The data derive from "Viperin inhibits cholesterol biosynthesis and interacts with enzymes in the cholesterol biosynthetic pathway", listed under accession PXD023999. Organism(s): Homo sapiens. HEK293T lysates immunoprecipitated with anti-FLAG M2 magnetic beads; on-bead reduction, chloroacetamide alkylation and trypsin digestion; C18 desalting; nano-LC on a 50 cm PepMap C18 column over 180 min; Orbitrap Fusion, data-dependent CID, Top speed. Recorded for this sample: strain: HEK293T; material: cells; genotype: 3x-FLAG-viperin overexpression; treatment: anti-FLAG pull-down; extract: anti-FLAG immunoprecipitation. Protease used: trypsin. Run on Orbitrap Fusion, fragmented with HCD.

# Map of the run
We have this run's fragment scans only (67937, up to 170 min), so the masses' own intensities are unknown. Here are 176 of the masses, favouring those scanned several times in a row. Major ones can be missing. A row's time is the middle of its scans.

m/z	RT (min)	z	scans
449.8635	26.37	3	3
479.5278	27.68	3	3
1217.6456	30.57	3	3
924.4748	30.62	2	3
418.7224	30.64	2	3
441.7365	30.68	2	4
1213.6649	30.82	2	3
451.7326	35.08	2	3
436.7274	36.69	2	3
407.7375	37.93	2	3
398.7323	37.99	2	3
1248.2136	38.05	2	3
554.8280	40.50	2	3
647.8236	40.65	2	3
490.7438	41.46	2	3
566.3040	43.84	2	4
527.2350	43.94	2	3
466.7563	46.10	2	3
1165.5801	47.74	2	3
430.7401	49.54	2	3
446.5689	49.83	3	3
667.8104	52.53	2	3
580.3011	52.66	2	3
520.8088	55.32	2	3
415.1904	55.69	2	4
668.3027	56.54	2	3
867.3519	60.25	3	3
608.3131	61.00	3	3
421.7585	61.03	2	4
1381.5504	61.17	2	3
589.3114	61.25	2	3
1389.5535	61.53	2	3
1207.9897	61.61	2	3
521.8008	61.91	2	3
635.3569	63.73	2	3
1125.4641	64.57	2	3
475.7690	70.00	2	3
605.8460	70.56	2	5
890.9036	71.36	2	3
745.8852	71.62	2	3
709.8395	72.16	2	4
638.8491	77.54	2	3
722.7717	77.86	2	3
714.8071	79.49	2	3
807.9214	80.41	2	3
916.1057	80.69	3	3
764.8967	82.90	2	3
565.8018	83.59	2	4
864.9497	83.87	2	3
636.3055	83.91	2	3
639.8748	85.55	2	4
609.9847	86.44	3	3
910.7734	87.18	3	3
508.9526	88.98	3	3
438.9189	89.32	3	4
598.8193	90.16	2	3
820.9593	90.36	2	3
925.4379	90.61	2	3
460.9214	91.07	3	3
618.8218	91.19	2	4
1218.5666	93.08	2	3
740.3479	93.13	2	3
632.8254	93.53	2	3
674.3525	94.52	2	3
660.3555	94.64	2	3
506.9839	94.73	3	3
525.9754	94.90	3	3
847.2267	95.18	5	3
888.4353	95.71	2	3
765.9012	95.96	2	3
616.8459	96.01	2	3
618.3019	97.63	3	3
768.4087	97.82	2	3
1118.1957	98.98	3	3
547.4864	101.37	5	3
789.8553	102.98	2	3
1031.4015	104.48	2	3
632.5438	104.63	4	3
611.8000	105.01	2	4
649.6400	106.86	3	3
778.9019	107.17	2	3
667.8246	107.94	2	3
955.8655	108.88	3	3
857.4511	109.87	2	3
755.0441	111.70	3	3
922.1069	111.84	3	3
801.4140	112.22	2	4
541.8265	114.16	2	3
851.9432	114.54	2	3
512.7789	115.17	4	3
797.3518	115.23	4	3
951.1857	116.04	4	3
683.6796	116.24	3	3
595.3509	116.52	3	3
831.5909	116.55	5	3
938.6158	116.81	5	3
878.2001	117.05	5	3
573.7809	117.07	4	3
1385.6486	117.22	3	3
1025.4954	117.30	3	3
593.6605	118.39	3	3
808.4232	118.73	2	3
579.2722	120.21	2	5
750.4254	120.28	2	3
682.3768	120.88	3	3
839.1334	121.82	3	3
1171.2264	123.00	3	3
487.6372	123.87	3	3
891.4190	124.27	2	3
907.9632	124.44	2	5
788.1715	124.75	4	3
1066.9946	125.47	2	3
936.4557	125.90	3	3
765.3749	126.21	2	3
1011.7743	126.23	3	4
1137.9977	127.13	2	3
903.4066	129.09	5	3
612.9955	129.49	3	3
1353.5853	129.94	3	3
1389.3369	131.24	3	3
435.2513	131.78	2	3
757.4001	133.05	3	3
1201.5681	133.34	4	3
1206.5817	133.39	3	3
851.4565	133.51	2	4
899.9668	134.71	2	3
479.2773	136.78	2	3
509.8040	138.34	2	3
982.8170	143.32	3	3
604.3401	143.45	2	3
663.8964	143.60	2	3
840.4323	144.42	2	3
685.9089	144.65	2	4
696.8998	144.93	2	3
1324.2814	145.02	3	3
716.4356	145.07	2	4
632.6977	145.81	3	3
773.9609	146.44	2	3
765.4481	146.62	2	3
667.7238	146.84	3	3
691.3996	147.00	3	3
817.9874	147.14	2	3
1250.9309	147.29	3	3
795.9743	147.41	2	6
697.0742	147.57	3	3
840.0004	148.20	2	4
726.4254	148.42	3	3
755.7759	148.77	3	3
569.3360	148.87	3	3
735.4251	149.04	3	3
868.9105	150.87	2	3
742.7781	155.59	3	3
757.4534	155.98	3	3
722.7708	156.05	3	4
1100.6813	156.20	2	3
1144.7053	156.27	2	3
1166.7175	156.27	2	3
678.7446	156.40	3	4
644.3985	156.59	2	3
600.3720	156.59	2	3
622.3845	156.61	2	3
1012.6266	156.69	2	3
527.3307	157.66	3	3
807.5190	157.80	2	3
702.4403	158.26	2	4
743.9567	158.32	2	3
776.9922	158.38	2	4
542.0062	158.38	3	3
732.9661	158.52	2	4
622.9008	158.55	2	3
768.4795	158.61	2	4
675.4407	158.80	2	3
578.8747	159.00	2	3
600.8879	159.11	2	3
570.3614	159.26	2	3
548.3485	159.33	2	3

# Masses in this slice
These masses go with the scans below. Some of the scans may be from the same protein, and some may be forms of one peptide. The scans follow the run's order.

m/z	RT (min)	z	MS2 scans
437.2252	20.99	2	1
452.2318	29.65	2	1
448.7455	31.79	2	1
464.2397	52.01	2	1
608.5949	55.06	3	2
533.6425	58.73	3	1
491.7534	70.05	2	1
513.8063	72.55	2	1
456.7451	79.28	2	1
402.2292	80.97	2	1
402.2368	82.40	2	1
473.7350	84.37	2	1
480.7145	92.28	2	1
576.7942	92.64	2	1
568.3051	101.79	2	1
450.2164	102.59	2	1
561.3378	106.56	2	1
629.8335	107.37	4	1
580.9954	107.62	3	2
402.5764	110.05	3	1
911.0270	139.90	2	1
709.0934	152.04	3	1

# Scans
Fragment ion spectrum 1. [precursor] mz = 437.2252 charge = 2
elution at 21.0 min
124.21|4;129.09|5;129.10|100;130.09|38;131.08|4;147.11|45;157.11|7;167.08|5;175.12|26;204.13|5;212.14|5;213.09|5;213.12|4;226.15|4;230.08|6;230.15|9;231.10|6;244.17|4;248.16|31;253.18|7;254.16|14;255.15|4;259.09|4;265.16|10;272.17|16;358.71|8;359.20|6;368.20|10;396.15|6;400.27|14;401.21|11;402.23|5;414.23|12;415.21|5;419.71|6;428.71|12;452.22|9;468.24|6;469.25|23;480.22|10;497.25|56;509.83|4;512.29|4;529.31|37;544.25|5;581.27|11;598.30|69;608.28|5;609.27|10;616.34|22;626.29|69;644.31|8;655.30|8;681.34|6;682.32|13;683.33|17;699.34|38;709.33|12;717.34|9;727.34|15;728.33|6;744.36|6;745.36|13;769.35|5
What each peak is:
* 147.11 = y1
* 248.16 = y2
* 717.34 = y6
* 254.16 = b2
* 368.20 = b3
* 497.25 = b4
* 626.29 = b5
* 727.34 = b6
* 129.10 = y1-H2O
* 130.09 = y1-NH3
* 230.15 = y2-H2O
* 699.34 = y6-H2O
* 480.22 = b4-NH3
* 608.28 = b5-H2O
* 609.27 = b5-NH3
* 709.33 = b6-H2O
* 469.25 = a4
* 598.30 = a5
* 428.71 = precursor-NH3(2+)
Likeliest peptide: RPNEETK
How sure: 99%
From: E3 ubiquitin-protein ligase RBBP6 (RBBP6, Q7Z6E9)

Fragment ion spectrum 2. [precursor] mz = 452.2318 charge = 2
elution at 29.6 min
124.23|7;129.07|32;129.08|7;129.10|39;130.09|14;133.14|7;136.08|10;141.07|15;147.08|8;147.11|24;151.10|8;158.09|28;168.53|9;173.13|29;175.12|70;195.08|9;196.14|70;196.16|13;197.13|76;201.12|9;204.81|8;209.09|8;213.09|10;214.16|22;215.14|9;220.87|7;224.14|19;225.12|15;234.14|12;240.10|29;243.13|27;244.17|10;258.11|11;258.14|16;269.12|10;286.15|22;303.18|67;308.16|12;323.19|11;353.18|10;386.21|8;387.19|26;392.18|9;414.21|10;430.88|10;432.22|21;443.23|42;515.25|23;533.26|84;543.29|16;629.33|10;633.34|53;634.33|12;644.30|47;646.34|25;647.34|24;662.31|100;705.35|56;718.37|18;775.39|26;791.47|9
What each peak is:
* 175.12 = y1
* 303.18 = y2
* 432.22 = y3
* 533.26 = y4
* 662.31 = y5
* 775.39 = y6
* 158.09 = y1-NH3
* 286.15 = y2-NH3
* 414.21 = y3-H2O
* 515.25 = y4-H2O
* 644.30 = y5-H2O
* 224.14 = b2-H2O
* 225.12 = b2-NH3
* 353.18 = b3-H2O
* 214.16 = a2
* 443.23 = precursor-H2O(2+)
* 215.14 = internal LE-CO
* 240.10 = internal EQ-H2O
* 243.13 = internal LE
* 258.11 = internal EQ
Likeliest peptide: QLETEQR
How sure: 99%
From: Phosducin-like protein (PDCL, Q13371)

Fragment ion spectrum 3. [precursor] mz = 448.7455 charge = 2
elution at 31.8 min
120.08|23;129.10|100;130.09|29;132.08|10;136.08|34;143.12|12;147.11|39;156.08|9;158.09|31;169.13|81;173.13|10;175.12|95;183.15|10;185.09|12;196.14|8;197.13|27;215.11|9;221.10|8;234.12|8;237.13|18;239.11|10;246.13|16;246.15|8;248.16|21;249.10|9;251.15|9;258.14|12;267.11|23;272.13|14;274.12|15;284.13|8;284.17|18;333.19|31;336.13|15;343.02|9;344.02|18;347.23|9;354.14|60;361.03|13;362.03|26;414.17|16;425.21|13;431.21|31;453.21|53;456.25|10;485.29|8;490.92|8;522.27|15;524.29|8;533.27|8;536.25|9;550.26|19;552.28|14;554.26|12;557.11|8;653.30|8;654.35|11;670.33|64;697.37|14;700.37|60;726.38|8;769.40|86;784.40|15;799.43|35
What each peak is: no assignments
Likeliest peptide: unidentified

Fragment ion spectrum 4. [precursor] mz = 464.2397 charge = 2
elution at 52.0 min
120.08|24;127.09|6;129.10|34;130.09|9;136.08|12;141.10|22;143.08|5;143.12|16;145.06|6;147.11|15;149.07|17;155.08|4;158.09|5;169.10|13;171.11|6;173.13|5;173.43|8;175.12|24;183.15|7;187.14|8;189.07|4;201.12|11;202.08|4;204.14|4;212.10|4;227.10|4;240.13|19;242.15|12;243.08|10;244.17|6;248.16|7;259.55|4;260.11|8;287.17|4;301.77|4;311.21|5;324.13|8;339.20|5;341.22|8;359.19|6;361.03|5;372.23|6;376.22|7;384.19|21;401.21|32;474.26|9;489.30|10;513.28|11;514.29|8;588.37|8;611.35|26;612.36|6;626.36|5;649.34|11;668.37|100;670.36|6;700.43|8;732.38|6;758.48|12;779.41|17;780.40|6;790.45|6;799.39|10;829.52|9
What each peak is:
* 175.12 = y1
* 401.21 = y3
* 514.29 = y4
* 611.35 = y5
* 668.37 = y6
* 260.11 = b2
* 158.09 = y1-NH3
* 384.19 = y3-NH3
* 779.41 = y7-NH3
* 243.08 = b2-NH3
Likeliest peptide: MQGPIPER
How sure: 99%
From: Dual specificity mitogen-activated protein kinase kinase 7 (MAP2K7, O14733)

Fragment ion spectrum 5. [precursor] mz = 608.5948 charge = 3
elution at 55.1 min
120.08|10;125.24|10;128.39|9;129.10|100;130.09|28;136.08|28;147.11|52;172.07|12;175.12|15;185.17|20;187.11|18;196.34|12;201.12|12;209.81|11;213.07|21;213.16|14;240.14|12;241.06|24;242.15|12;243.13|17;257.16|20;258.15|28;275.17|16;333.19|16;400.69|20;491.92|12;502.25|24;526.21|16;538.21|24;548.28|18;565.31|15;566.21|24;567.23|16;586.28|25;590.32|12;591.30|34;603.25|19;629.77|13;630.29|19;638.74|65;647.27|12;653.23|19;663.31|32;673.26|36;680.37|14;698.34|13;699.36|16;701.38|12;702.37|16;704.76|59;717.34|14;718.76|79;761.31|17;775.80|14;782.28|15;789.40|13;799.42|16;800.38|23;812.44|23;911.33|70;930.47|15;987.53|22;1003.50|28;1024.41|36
What each peak is:
* 147.11 = y1
* 275.17 = y2
* 548.28 = y4
* 663.31 = y5
* 800.38 = y6
* 400.69 = y6(2+)
* 586.28 = y9(2+)
* 241.06 = b2
* 566.21 = b5
* 653.23 = b6
* 782.28 = b7
* 911.33 = b8
* 1024.41 = b9
* 638.74 = b11(2+)
* 718.76 = b12(2+)
* 129.10 = y1-H2O
* 130.09 = y1-NH3
* 257.16 = y2-H2O
* 258.15 = y2-NH3
* 213.07 = a2
* 538.21 = a5
* 526.21 = internal LHDC[Carbamidomethyl]
Likeliest peptide: C[Pyro-carbamidomethyl]PSTHSEELHDC[Carbamidomethyl]IQK
How sure: 75%
From: Glutamate--cysteine ligase regulatory subunit (GCLM, P48507), if the peptide is right

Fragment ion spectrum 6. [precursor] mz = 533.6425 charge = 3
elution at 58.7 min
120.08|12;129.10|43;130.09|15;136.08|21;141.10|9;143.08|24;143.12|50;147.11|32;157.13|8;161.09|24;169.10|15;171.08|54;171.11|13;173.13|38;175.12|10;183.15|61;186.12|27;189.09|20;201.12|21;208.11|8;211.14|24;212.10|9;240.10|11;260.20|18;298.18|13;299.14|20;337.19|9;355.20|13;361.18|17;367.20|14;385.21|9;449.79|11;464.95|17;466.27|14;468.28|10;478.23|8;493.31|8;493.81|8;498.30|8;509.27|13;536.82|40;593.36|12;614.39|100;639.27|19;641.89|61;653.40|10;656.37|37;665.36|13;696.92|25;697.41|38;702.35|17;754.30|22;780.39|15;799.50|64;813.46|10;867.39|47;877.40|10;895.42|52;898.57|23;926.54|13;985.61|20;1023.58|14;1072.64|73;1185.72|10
What each peak is:
* 147.11 = y1
* 260.20 = y2
* 614.39 = y6
* 799.50 = y8
* 898.57 = y9
* 449.79 = y9(2+)
* 985.61 = y10
* 493.31 = y10(2+)
* 1072.64 = y11
* 536.82 = y11(2+)
* 1185.72 = y12
* 593.36 = y12(2+)
* 641.89 = y13(2+)
* 189.09 = b2
* 129.10 = y1-H2O
* 130.09 = y1-NH3
* 696.92 = y14-H2O(2+)
* 697.41 = y14-NH3(2+)
* 171.08 = b2-H2O
* 299.14 = b3-H2O
* 509.27 = b5-H2O
* 161.09 = a2
* 141.10 = internal PA-CO
* 169.10 = internal PA
* 173.13 = internal IS-CO
* 183.15 = internal PI-CO
* 186.12 = internal GK
* 201.12 = internal IS
* 211.14 = internal PI
* 298.18 = internal PIS
* 355.20 = internal PASV
* 385.21 = internal PISS
* 468.28 = internal PASVI
* 493.81 = y10(2+) M+1
Likeliest peptide: STQPISSVGKPASVIK
How sure: 99%
From: E3 ubiquitin-protein ligase RBBP6 (RBBP6, Q7Z6E9)

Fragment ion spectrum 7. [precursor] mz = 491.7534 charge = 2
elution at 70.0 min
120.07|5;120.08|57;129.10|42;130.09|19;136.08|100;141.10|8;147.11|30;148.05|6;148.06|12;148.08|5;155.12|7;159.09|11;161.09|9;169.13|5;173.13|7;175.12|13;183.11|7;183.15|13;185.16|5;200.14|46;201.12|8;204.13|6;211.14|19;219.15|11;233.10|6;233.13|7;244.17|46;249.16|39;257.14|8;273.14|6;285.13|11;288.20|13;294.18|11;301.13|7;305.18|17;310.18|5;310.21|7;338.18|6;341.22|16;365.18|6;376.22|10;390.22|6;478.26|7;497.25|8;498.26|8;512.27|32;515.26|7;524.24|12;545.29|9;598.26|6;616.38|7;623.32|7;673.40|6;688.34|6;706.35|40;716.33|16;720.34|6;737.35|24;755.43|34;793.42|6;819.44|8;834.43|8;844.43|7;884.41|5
What each peak is:
* 147.11 = y1
* 204.13 = y2
* 305.18 = y3
* 376.22 = y4
* 706.35 = y7
* 819.44 = y8
* 129.10 = y1-H2O
* 130.09 = y1-NH3
* 273.14 = y5-NH3(2+)
* 688.34 = y7-H2O
* 249.16 = a2
* 136.08 = Imm-Y
* 159.09 = Imm-W
Likeliest peptide: YLGSWATGK
How sure: 99%
From: ADP-ribosylation factor-binding protein GGA2 (GGA2, Q9UJY4)

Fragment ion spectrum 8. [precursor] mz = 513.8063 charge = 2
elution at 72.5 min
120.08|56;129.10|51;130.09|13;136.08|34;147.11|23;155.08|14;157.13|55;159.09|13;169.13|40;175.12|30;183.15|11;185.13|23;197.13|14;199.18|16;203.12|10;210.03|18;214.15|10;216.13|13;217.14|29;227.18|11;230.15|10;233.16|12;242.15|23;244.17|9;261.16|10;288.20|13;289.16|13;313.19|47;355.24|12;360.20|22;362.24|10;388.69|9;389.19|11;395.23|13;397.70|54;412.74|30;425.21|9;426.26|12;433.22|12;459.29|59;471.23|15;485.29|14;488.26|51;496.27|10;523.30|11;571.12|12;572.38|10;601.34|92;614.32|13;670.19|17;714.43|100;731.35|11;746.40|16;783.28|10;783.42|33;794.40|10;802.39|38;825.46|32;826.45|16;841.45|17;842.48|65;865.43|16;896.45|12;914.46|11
What each peak is:
* 175.12 = y1
* 289.16 = y2
* 360.20 = y3
* 488.26 = y4
* 601.34 = y5
* 714.43 = y6
* 842.48 = y7
* 185.13 = b2
* 313.19 = b3
* 471.23 = y4-NH3
* 825.46 = y7-NH3
* 157.13 = a2
Likeliest peptide: ALQLLQANR
How sure: 99%
From: Synaptic vesicle membrane protein VAT-1 homolog (VAT1, Q99536)

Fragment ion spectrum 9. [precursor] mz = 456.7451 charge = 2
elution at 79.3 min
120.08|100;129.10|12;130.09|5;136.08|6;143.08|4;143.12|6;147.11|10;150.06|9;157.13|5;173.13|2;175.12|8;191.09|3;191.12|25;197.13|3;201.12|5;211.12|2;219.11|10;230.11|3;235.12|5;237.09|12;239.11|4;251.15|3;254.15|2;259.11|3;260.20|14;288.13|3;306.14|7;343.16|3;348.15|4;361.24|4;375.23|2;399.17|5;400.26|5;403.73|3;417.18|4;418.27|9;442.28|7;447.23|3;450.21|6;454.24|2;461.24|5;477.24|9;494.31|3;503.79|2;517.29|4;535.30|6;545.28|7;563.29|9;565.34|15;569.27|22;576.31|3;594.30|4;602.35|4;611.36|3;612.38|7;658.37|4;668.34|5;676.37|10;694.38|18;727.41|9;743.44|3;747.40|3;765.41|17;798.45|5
What each peak is:
* 147.11 = y1
* 260.20 = y2
* 361.24 = y3
* 418.27 = y4
* 565.34 = y5
* 694.38 = y6
* 765.41 = y7
* 219.11 = b2
* 348.15 = b3
* 129.10 = y1-H2O
* 130.09 = y1-NH3
* 400.26 = y4-H2O
* 201.12 = y4-NH3(2+)
* 676.37 = y6-H2O
* 747.40 = y7-H2O
* 191.12 = a2
* 288.13 = internal FGT-H2O
* 306.14 = internal FGT
* 120.08 = Imm-F
Likeliest peptide: FAEFGTLK
How sure: 99%
From: THO complex subunit 4 (ALYREF, Q86V81)

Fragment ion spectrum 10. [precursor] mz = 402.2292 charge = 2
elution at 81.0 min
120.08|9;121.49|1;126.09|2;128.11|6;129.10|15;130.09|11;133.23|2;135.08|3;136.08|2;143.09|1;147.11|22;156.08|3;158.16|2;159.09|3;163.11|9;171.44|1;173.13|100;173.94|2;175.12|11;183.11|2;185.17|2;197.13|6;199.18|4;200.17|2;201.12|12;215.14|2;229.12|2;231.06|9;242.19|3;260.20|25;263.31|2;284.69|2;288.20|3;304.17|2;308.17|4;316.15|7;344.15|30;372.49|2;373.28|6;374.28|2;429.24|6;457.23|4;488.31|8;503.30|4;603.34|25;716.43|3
What each peak is:
* 147.11 = y1
* 260.20 = y2
* 373.28 = y3
* 488.31 = y4
* 603.34 = y5
* 716.43 = y6
* 201.12 = b2
* 316.15 = b3
* 129.10 = y1-H2O
* 130.09 = y1-NH3
* 242.19 = y2-H2O
* 183.11 = b2-H2O
* 173.13 = a2
* 229.12 = internal LD
* 231.06 = internal DD
* 344.15 = internal LDD
Likeliest peptide: SLDDIIK
How sure: 99%
From: THO complex subunit 4 (ALYREF, Q86V81) (or a close relative)

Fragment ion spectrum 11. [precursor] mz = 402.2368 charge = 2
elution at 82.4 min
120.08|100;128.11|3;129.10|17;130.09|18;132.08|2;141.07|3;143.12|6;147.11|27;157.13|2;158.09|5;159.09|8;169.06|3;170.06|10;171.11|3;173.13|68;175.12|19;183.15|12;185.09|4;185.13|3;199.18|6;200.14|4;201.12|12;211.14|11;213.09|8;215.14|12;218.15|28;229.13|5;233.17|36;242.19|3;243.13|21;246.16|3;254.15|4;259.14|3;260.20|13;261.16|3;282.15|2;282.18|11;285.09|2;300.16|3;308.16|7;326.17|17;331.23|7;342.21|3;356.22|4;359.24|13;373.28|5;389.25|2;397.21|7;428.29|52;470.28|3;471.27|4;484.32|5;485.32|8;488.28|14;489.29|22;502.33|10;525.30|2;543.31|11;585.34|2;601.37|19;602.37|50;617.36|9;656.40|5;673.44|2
What each peak is:
* 147.11 = y1
* 218.15 = y2
* 331.23 = y3
* 428.29 = y4
* 543.31 = y5
* 656.40 = y6
* 261.16 = b2
* 129.10 = y1-H2O
* 130.09 = y1-NH3
* 200.14 = y2-H2O
* 201.12 = y2-NH3
* 525.30 = y5-H2O
* 233.17 = a2
* 282.18 = internal PLA
* 326.17 = internal IDP
* 397.21 = internal DPLA
* 120.08 = Imm-F
Likeliest peptide: FIDPLAK
How sure: 99%
From: DNA replication licensing factor MCM4 (MCM4, P33991)

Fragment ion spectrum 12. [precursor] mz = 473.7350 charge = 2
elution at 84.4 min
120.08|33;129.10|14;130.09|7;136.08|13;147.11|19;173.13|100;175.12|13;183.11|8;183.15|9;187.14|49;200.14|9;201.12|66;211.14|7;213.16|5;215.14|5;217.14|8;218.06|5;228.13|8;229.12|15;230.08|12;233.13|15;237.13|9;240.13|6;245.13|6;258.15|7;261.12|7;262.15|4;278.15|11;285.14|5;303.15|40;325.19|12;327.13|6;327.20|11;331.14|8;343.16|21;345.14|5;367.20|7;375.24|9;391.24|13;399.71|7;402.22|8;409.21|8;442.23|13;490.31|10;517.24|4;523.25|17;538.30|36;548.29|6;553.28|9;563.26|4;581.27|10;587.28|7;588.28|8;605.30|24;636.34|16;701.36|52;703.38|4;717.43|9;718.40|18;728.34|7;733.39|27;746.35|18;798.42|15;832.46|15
What each peak is:
* 303.15 = y2
* 402.22 = y3
* 517.24 = y4
* 588.28 = y5
* 746.35 = y7
* 201.12 = b2
* 258.15 = b3
* 285.14 = y2-H2O
* 728.34 = y7-H2O
* 183.11 = b2-H2O
* 240.13 = b3-H2O
* 173.13 = a2
* 345.14 = internal GTAD
* 120.08 = Imm-F
Likeliest peptide: SLGTADVHF
How sure: 99%
From: THO complex subunit 4 (ALYREF, Q86V81)

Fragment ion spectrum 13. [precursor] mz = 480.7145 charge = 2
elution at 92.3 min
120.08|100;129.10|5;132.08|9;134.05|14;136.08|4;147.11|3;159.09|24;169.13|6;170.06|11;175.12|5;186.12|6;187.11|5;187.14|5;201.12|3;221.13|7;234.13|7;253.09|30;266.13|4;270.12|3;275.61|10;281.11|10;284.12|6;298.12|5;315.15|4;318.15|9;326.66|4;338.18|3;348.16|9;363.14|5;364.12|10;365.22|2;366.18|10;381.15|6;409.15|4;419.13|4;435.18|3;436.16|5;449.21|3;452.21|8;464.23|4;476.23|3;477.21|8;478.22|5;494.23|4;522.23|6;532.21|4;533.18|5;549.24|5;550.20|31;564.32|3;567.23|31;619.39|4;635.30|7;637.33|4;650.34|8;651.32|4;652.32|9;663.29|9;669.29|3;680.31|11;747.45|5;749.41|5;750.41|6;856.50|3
What each peak is:
* 134.05 = y1
* 281.11 = y2
* 315.15 = b2
* 452.21 = b3
* 567.23 = b4
* 284.12 = b4(2+)
* 680.31 = b5
* 298.12 = b2-NH3
* 435.18 = b3-NH3
* 550.20 = b4-NH3
* 275.61 = b4-NH3(2+)
* 663.29 = b5-NH3
* 652.32 = a5
* 253.09 = internal HD
* 266.13 = internal QH
* 366.18 = internal HDL
* 381.15 = internal QHD
* 494.23 = internal QHDL
* 120.08 = Imm-F
* 159.09 = Imm-W
Likeliest peptide: WQHDLFD
How sure: 95%
From: THO complex subunit 4 (ALYREF, Q86V81)

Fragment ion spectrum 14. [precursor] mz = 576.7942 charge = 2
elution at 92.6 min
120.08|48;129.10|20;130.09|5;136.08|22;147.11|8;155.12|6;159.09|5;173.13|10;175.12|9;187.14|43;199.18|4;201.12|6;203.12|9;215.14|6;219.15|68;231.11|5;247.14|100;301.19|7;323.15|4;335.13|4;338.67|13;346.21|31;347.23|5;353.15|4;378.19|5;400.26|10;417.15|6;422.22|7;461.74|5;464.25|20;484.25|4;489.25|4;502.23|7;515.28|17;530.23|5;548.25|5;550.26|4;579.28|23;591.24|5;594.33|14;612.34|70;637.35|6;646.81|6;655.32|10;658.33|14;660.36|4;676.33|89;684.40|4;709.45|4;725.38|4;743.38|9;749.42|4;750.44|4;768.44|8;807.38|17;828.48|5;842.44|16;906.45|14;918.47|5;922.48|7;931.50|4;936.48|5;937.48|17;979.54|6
What each peak is:
* 147.11 = y1
* 464.25 = y4
* 579.28 = y5
* 676.33 = y6
* 338.67 = y6(2+)
* 807.38 = y7
* 906.45 = y8
* 247.14 = b2
* 346.21 = b3
* 129.10 = y1-H2O
* 130.09 = y1-NH3
* 400.26 = y4-CH4SO
* 515.28 = y5-CH4SO
* 612.34 = y6-CH4SO
* 743.38 = y7-CH4SO
* 842.44 = y8-CH4SO
* 219.15 = a2
* 203.12 = internal VM-CO
* 231.11 = internal VM
* 378.19 = internal FVM
* 530.23 = internal PN[Deamidated]GM[Oxidation]L
* 120.08 = Imm-F
Likeliest peptide: VFVMPN[Deamidated]GM[Oxidation]LK
How sure: 99%
From: Proteasome activator complex subunit 3 (PSME3, P61289)

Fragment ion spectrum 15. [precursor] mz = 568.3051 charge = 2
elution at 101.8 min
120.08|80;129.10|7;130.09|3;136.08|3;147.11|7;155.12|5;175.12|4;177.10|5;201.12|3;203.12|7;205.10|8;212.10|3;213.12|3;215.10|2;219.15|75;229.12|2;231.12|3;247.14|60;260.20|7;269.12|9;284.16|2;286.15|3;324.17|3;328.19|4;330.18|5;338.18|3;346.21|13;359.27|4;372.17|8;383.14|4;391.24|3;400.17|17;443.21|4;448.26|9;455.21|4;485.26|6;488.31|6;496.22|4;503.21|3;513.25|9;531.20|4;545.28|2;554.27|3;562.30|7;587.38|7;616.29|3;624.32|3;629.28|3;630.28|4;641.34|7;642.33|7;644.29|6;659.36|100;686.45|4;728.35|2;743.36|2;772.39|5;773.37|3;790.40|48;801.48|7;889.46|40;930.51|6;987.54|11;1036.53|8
Against scan 14, this peptide measures about 16.98 Da lighter. The peaks in common include that scan's b2, b3 and y1. Moved by the same mass, divided by the ion's charge: that scan's y5 to 562.30, y6 to 659.36, y6(2+) to 330.18, y7 to 790.40, y8 to 889.46.
What each peak is:
* 147.11 = y1
* 260.20 = y2
* 391.24 = y3
* 448.26 = y4
* 562.30 = y5
* 659.36 = y6
* 330.18 = y6(2+)
* 790.40 = y7
* 889.46 = y8
* 1036.53 = y9
* 247.14 = b2
* 346.21 = b3
* 129.10 = y1-H2O
* 130.09 = y1-NH3
* 545.28 = y5-NH3
* 642.33 = y6-NH3
* 773.37 = y7-NH3
* 728.35 = b7-NH3
* 219.15 = a2
* 203.12 = internal VM-CO
* 212.10 = internal PN
* 231.12 = internal VM
* 269.12 = internal PNG
* 400.17 = internal MPNG
* 513.25 = internal PNGML
* 120.08 = Imm-F
Likeliest peptide: VFVMPNGMLK
How sure: 99%
From: Proteasome activator complex subunit 3 (PSME3, P61289)
Looks chimeric with: FGEDVVEVIK (2+, m/z 567.81): b2 205.10, y3 359.27, y4 488.31, y5 587.38, y6 686.45, y7 801.48, y8 930.51, y9 987.54

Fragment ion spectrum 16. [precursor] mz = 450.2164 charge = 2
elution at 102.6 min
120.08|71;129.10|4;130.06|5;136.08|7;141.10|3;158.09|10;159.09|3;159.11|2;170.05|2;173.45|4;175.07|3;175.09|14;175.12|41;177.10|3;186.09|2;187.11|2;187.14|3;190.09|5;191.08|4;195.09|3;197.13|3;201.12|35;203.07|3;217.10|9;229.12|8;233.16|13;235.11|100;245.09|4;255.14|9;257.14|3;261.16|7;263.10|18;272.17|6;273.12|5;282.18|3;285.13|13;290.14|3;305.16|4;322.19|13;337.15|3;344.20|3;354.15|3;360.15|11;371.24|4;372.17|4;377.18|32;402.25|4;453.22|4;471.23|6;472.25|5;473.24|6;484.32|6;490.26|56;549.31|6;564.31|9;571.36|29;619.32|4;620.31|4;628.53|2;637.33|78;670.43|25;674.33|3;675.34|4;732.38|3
What each peak is:
* 175.12 = y1
* 290.14 = y2
* 377.18 = y3
* 490.26 = y4
* 637.33 = y5
* 263.10 = b2
* 158.09 = y1-NH3
* 273.12 = y2-NH3
* 360.15 = y3-NH3
* 472.25 = y4-H2O
* 473.24 = y4-NH3
* 619.32 = y5-H2O
* 620.31 = y5-NH3
* 245.09 = b2-H2O
* 235.11 = a2
* 175.07 = internal SD-CO
* 201.12 = internal LS
* 203.07 = internal SD
* 233.16 = internal FL-CO
* 261.16 = internal FL
* 120.08 = Imm-F
Likeliest peptide: DFFLSDR
How sure: 99%
From: Ubiquitin carboxyl-terminal hydrolase 22 (USP22, Q9UPT9) (or a close relative)

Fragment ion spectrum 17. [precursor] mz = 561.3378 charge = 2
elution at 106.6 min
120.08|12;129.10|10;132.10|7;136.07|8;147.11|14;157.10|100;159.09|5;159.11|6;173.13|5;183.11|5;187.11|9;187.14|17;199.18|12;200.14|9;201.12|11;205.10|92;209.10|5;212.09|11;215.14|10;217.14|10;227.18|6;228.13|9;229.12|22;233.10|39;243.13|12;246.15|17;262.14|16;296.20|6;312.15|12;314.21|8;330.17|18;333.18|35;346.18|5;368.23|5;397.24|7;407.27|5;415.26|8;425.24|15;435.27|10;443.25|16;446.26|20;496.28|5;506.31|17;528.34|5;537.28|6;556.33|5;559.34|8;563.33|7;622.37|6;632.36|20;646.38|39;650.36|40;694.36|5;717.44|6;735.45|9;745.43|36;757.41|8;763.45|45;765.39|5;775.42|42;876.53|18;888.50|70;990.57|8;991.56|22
What each peak is:
* 132.10 = y1
* 246.15 = y2
* 559.34 = y5
* 227.18 = b2
* 435.27 = b4
* 506.31 = b5
* 563.33 = b6
* 650.36 = b7
* 763.45 = b8
* 876.53 = b9
* 990.57 = b10
* 228.13 = y2-H2O
* 229.12 = y2-NH3
* 991.56 = y10-NH3
* 496.28 = y10-NH3(2+)
* 632.36 = b7-H2O
* 745.43 = b8-H2O
* 199.18 = a2
* 407.27 = a4
* 622.37 = a7
* 735.45 = a8
* 296.20 = internal SLL-H2O
* 314.21 = internal SLL
Likeliest peptide: LIAHAGSLLNL
How sure: 99%
From: Nucleolar protein 58 (NOP58, Q9Y2X3)

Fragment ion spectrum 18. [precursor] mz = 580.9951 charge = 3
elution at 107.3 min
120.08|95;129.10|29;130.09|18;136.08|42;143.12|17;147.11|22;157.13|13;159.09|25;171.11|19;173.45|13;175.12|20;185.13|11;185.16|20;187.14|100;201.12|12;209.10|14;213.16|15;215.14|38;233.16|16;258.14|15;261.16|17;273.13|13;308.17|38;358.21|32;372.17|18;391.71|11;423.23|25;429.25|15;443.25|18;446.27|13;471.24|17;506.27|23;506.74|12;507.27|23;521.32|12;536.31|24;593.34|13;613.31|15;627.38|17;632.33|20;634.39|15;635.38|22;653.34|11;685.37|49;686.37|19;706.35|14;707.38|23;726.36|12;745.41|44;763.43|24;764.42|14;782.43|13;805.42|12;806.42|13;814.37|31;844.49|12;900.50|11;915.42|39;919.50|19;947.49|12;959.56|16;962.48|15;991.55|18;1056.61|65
What each peak is:
* 147.11 = y1
* 423.23 = y3
* 536.31 = y4
* 635.38 = y5
* 763.43 = y6
* 959.56 = y8
* 1056.61 = y9
* 215.14 = b2
* 685.37 = b6
* 782.43 = b7
* 391.71 = b7(2+)
* 129.10 = y1-H2O
* 130.09 = y1-NH3
* 258.14 = y2-H2O
* 745.41 = y6-H2O
* 844.49 = y7-H2O
* 764.42 = b7-H2O
* 187.14 = a2
* 143.12 = internal VA-CO
* 171.11 = internal VA
* 185.16 = internal LV-CO
* 209.10 = internal AH
* 213.16 = internal LV
* 233.16 = internal LF-CO
* 261.16 = internal LF
* 308.17 = internal VAH
* 372.17 = internal AHY
* 471.24 = internal VAHY
* 634.39 = internal PPVQVL
* 120.08 = Imm-F
* 136.08 = Imm-Y
Likeliest peptide: TLVAHYPPVQVLFEK
How sure: 99%
From: DNA mismatch repair protein Msh6 (MSH6, P52701)

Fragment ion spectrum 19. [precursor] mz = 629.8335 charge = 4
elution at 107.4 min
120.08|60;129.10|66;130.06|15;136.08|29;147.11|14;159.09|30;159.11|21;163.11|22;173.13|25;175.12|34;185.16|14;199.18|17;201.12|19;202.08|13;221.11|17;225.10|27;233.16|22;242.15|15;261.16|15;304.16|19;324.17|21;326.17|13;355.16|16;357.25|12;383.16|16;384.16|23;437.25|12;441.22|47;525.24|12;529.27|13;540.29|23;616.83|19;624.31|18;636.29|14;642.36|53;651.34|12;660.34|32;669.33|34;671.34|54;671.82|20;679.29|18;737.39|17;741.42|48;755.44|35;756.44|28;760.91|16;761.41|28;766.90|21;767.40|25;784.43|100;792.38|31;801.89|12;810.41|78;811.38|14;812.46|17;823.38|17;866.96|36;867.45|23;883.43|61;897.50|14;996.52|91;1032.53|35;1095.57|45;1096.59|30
What each peak is:
* 175.12 = y1
* 304.16 = y2
* 441.22 = y3
* 221.11 = y3(2+)
* 540.29 = y4
* 669.33 = y5
* 883.43 = y7
* 996.52 = y8
* 1095.57 = y9
* 616.83 = y10(2+)
* 660.34 = y11(2+)
* 766.90 = y13(2+)
* 810.41 = y14(2+)
* 866.96 = y15(2+)
* 671.34 = b6
* 784.43 = b7
* 897.50 = b8
* 760.91 = b14(2+)
* 326.17 = y5-H2O(2+)
* 651.34 = y11-H2O(2+)
* 801.89 = y14-NH3(2+)
* 767.40 = b7-NH3
* 173.13 = internal LS-CO
* 201.12 = internal LS
* 202.08 = internal SN
* 225.10 = internal SH
* 242.15 = internal LQ
* 324.17 = internal VSH
* 437.25 = internal SHVI
* 761.41 = b14(2+) M+1
Likeliest peptide: KLQEDGLLSNVSHVIVDEVHER
How sure: 99%
From: ATP-dependent RNA helicase DHX29 (DHX29, Q7Z478)

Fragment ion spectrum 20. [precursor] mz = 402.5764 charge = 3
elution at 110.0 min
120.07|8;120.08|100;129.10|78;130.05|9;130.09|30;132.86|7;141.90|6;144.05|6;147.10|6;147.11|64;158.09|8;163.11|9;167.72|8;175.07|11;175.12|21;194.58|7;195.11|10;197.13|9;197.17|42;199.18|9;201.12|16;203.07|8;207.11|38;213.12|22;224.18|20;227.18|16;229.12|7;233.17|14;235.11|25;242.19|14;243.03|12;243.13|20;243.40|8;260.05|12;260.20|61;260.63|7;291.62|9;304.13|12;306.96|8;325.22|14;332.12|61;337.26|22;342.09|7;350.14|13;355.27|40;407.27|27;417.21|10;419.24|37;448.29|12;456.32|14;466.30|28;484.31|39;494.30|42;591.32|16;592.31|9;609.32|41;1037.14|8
What each peak is:
* 147.11 = y1
* 260.20 = y2
* 407.27 = y3
* 494.30 = y4
* 609.32 = y5
* 242.19 = b2
* 355.27 = b3
* 484.31 = b4
* 129.10 = y1-H2O
* 130.09 = y1-NH3
* 591.32 = y5-H2O
* 224.18 = b2-H2O
* 337.26 = b3-H2O
* 466.30 = b4-H2O
* 456.32 = a4
* 175.07 = internal DS-CO
* 199.18 = internal LL-CO
* 201.12 = internal LD-CO
* 203.07 = internal DS
* 207.11 = internal SF-CO
* 227.18 = internal LL
* 229.12 = internal LD
* 235.11 = internal SF
* 243.13 = internal LE
* 332.12 = internal DSF-H2O
* 350.14 = internal DSF
* 120.08 = Imm-F
Likeliest peptide: KLLELDSFLK
How sure: 99%
From: Proteasome activator complex subunit 3 (PSME3, P61289)

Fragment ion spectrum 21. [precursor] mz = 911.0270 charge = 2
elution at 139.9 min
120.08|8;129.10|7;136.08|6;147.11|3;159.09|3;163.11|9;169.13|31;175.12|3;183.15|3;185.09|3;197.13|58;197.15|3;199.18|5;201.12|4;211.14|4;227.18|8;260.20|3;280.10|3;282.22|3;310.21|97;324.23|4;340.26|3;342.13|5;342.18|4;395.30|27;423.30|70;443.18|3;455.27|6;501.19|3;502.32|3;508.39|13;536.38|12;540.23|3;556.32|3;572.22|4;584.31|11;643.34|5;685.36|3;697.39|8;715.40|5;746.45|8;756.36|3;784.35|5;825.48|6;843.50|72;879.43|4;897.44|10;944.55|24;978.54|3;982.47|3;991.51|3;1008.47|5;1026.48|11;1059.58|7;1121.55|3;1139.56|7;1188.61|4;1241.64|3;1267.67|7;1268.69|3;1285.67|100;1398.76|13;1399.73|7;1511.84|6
What each peak is:
* 147.11 = y1
* 260.20 = y2
* 502.32 = y4
* 746.45 = y6
* 843.50 = y7
* 944.55 = y8
* 1059.58 = y9
* 1188.61 = y10
* 1285.67 = y11
* 643.34 = y11(2+)
* 1398.76 = y12
* 1511.84 = y13
* 197.13 = b2
* 310.21 = b3
* 423.30 = b4
* 536.38 = b5
* 129.10 = y1-H2O
* 825.48 = y7-H2O
* 1267.67 = y11-H2O
* 169.13 = a2
* 282.22 = a3
* 395.30 = a4
* 508.39 = a5
* 183.15 = internal LP-CO
* 199.18 = internal IL-CO
* 211.14 = internal LP
* 227.18 = internal IL
* 324.23 = internal LLP
* 340.26 = internal ILL
* 342.13 = internal PED
* 342.18 = internal PPF
* 443.18 = internal PEDT
* 455.27 = internal PPFL
* 540.23 = internal PEDTP
* 584.31 = internal PPFLE
* 697.39 = internal PPFLEL
* 120.08 = Imm-F
Likeliest peptide: PVILLPEDTPPFLELK
How sure: 99%
From: DNA mismatch repair protein Msh6 (MSH6, P52701)

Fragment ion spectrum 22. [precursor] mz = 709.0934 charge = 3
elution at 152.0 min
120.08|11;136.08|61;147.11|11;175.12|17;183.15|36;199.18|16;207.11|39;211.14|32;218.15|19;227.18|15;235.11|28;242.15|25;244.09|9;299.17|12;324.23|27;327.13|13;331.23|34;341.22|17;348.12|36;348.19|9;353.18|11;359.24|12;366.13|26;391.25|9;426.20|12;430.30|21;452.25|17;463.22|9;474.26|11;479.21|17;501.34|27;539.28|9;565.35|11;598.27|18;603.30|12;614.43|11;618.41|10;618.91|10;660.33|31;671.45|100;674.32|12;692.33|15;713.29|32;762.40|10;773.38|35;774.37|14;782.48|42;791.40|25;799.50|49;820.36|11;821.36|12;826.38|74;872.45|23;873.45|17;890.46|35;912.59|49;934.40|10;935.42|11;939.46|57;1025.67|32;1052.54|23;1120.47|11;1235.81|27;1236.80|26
What each peak is:
* 147.11 = y1
* 218.15 = y2
* 331.23 = y3
* 430.30 = y4
* 501.34 = y5
* 614.43 = y6
* 671.45 = y7
* 799.50 = y8
* 912.59 = y9
* 1025.67 = y10
* 1235.81 = y12
* 618.41 = y12(2+)
* 235.11 = b2
* 348.19 = b3
* 463.22 = b4
* 692.33 = b6
* 791.40 = b7
* 890.46 = b8
* 782.48 = y8-NH3
* 674.32 = b6-H2O
* 773.38 = b7-H2O
* 774.37 = b7-NH3
* 872.45 = b8-H2O
* 873.45 = b8-NH3
* 207.11 = a2
* 183.15 = internal PI-CO
* 199.18 = internal IL-CO
* 211.14 = internal PI
* 227.18 = internal IL
* 242.15 = internal LQ
* 244.09 = internal DQ
* 299.17 = internal LQG
* 324.23 = internal PIL
* 341.22 = internal GLAV
* 136.08 = Imm-Y
* 618.91 = y12(2+) M+1
Likeliest peptide: AYLDQTVVPILLQGLAVLAK
How sure: 99%
From: Protein dpy-30 homolog (DPY30, Q9C005)
Looks chimeric with: VFQC[Carbamidomethyl]LLIEGENC[Carbamidomethyl]GEDALR (3+, m/z 708.34): y1 175.12, y3 359.24, y4 474.26, y6 660.33, y7 820.36, y8 934.40, y10 1120.47

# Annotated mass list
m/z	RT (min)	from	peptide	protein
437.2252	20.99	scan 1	RPNEETK	RBBP6
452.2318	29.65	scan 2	QLETEQR	PDCL
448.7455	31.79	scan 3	unknown	-
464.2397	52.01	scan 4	MQGPIPER	MAP2K7
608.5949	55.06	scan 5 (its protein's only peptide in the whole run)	C[Pyro-carbamidomethyl]PSTHSEELHDC[Carbamidomethyl]IQK (uncertain)	GCLM, if the peptide is right (rests on one peptide)
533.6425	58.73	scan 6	STQPISSVGKPASVIK	RBBP6
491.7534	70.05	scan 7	YLGSWATGK	GGA2
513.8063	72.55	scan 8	ALQLLQANR	VAT1
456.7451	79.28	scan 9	FAEFGTLK	ALYREF
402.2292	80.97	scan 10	SLDDIIK	ALYREF (or a close relative)
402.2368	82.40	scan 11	FIDPLAK	MCM4
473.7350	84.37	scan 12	SLGTADVHF	ALYREF
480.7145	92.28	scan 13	WQHDLFD	ALYREF
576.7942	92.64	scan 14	VFVMPN[Deamidated]GM[Oxidation]LK	PSME3
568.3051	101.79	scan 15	VFVMPNGMLK	PSME3
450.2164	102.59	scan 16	DFFLSDR	USP22 (or a close relative)
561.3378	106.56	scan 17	LIAHAGSLLNL	NOP58
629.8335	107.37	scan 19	KLQEDGLLSNVSHVIVDEVHER	DHX29
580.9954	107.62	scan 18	TLVAHYPPVQVLFEK	MSH6
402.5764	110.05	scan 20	KLLELDSFLK	PSME3
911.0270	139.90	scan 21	PVILLPEDTPPFLELK	MSH6
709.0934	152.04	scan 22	AYLDQTVVPILLQGLAVLAK	DPY30

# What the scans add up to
- Scans 1 and 6: 2 peptides of E3 ubiquitin-protein ligase RBBP6 (RBBP6, Q7Z6E9). These scans cover residues 1335-1350 and 1553-1559 of its 1792 residues.
- Scans 9, 10, 12 and 13: 4 peptides of THO complex subunit 4 (ALYREF, Q86V81). These scans cover residues 8-14, 87-93, 126-133 and 145-153 of its 257 residues. 1 of the peptides could also come from a close relative.
- Scans 14, 15 and 20: 2 peptides of Proteasome activator complex subunit 3 (PSME3, P61289). These scans cover residues 37-46 and 101-110 of its 254 residues.
- Scans 18 and 21: 2 peptides of DNA mismatch repair protein Msh6 (MSH6, P52701). These scans cover residues 584-598 and 1077-1092 of its 1360 residues.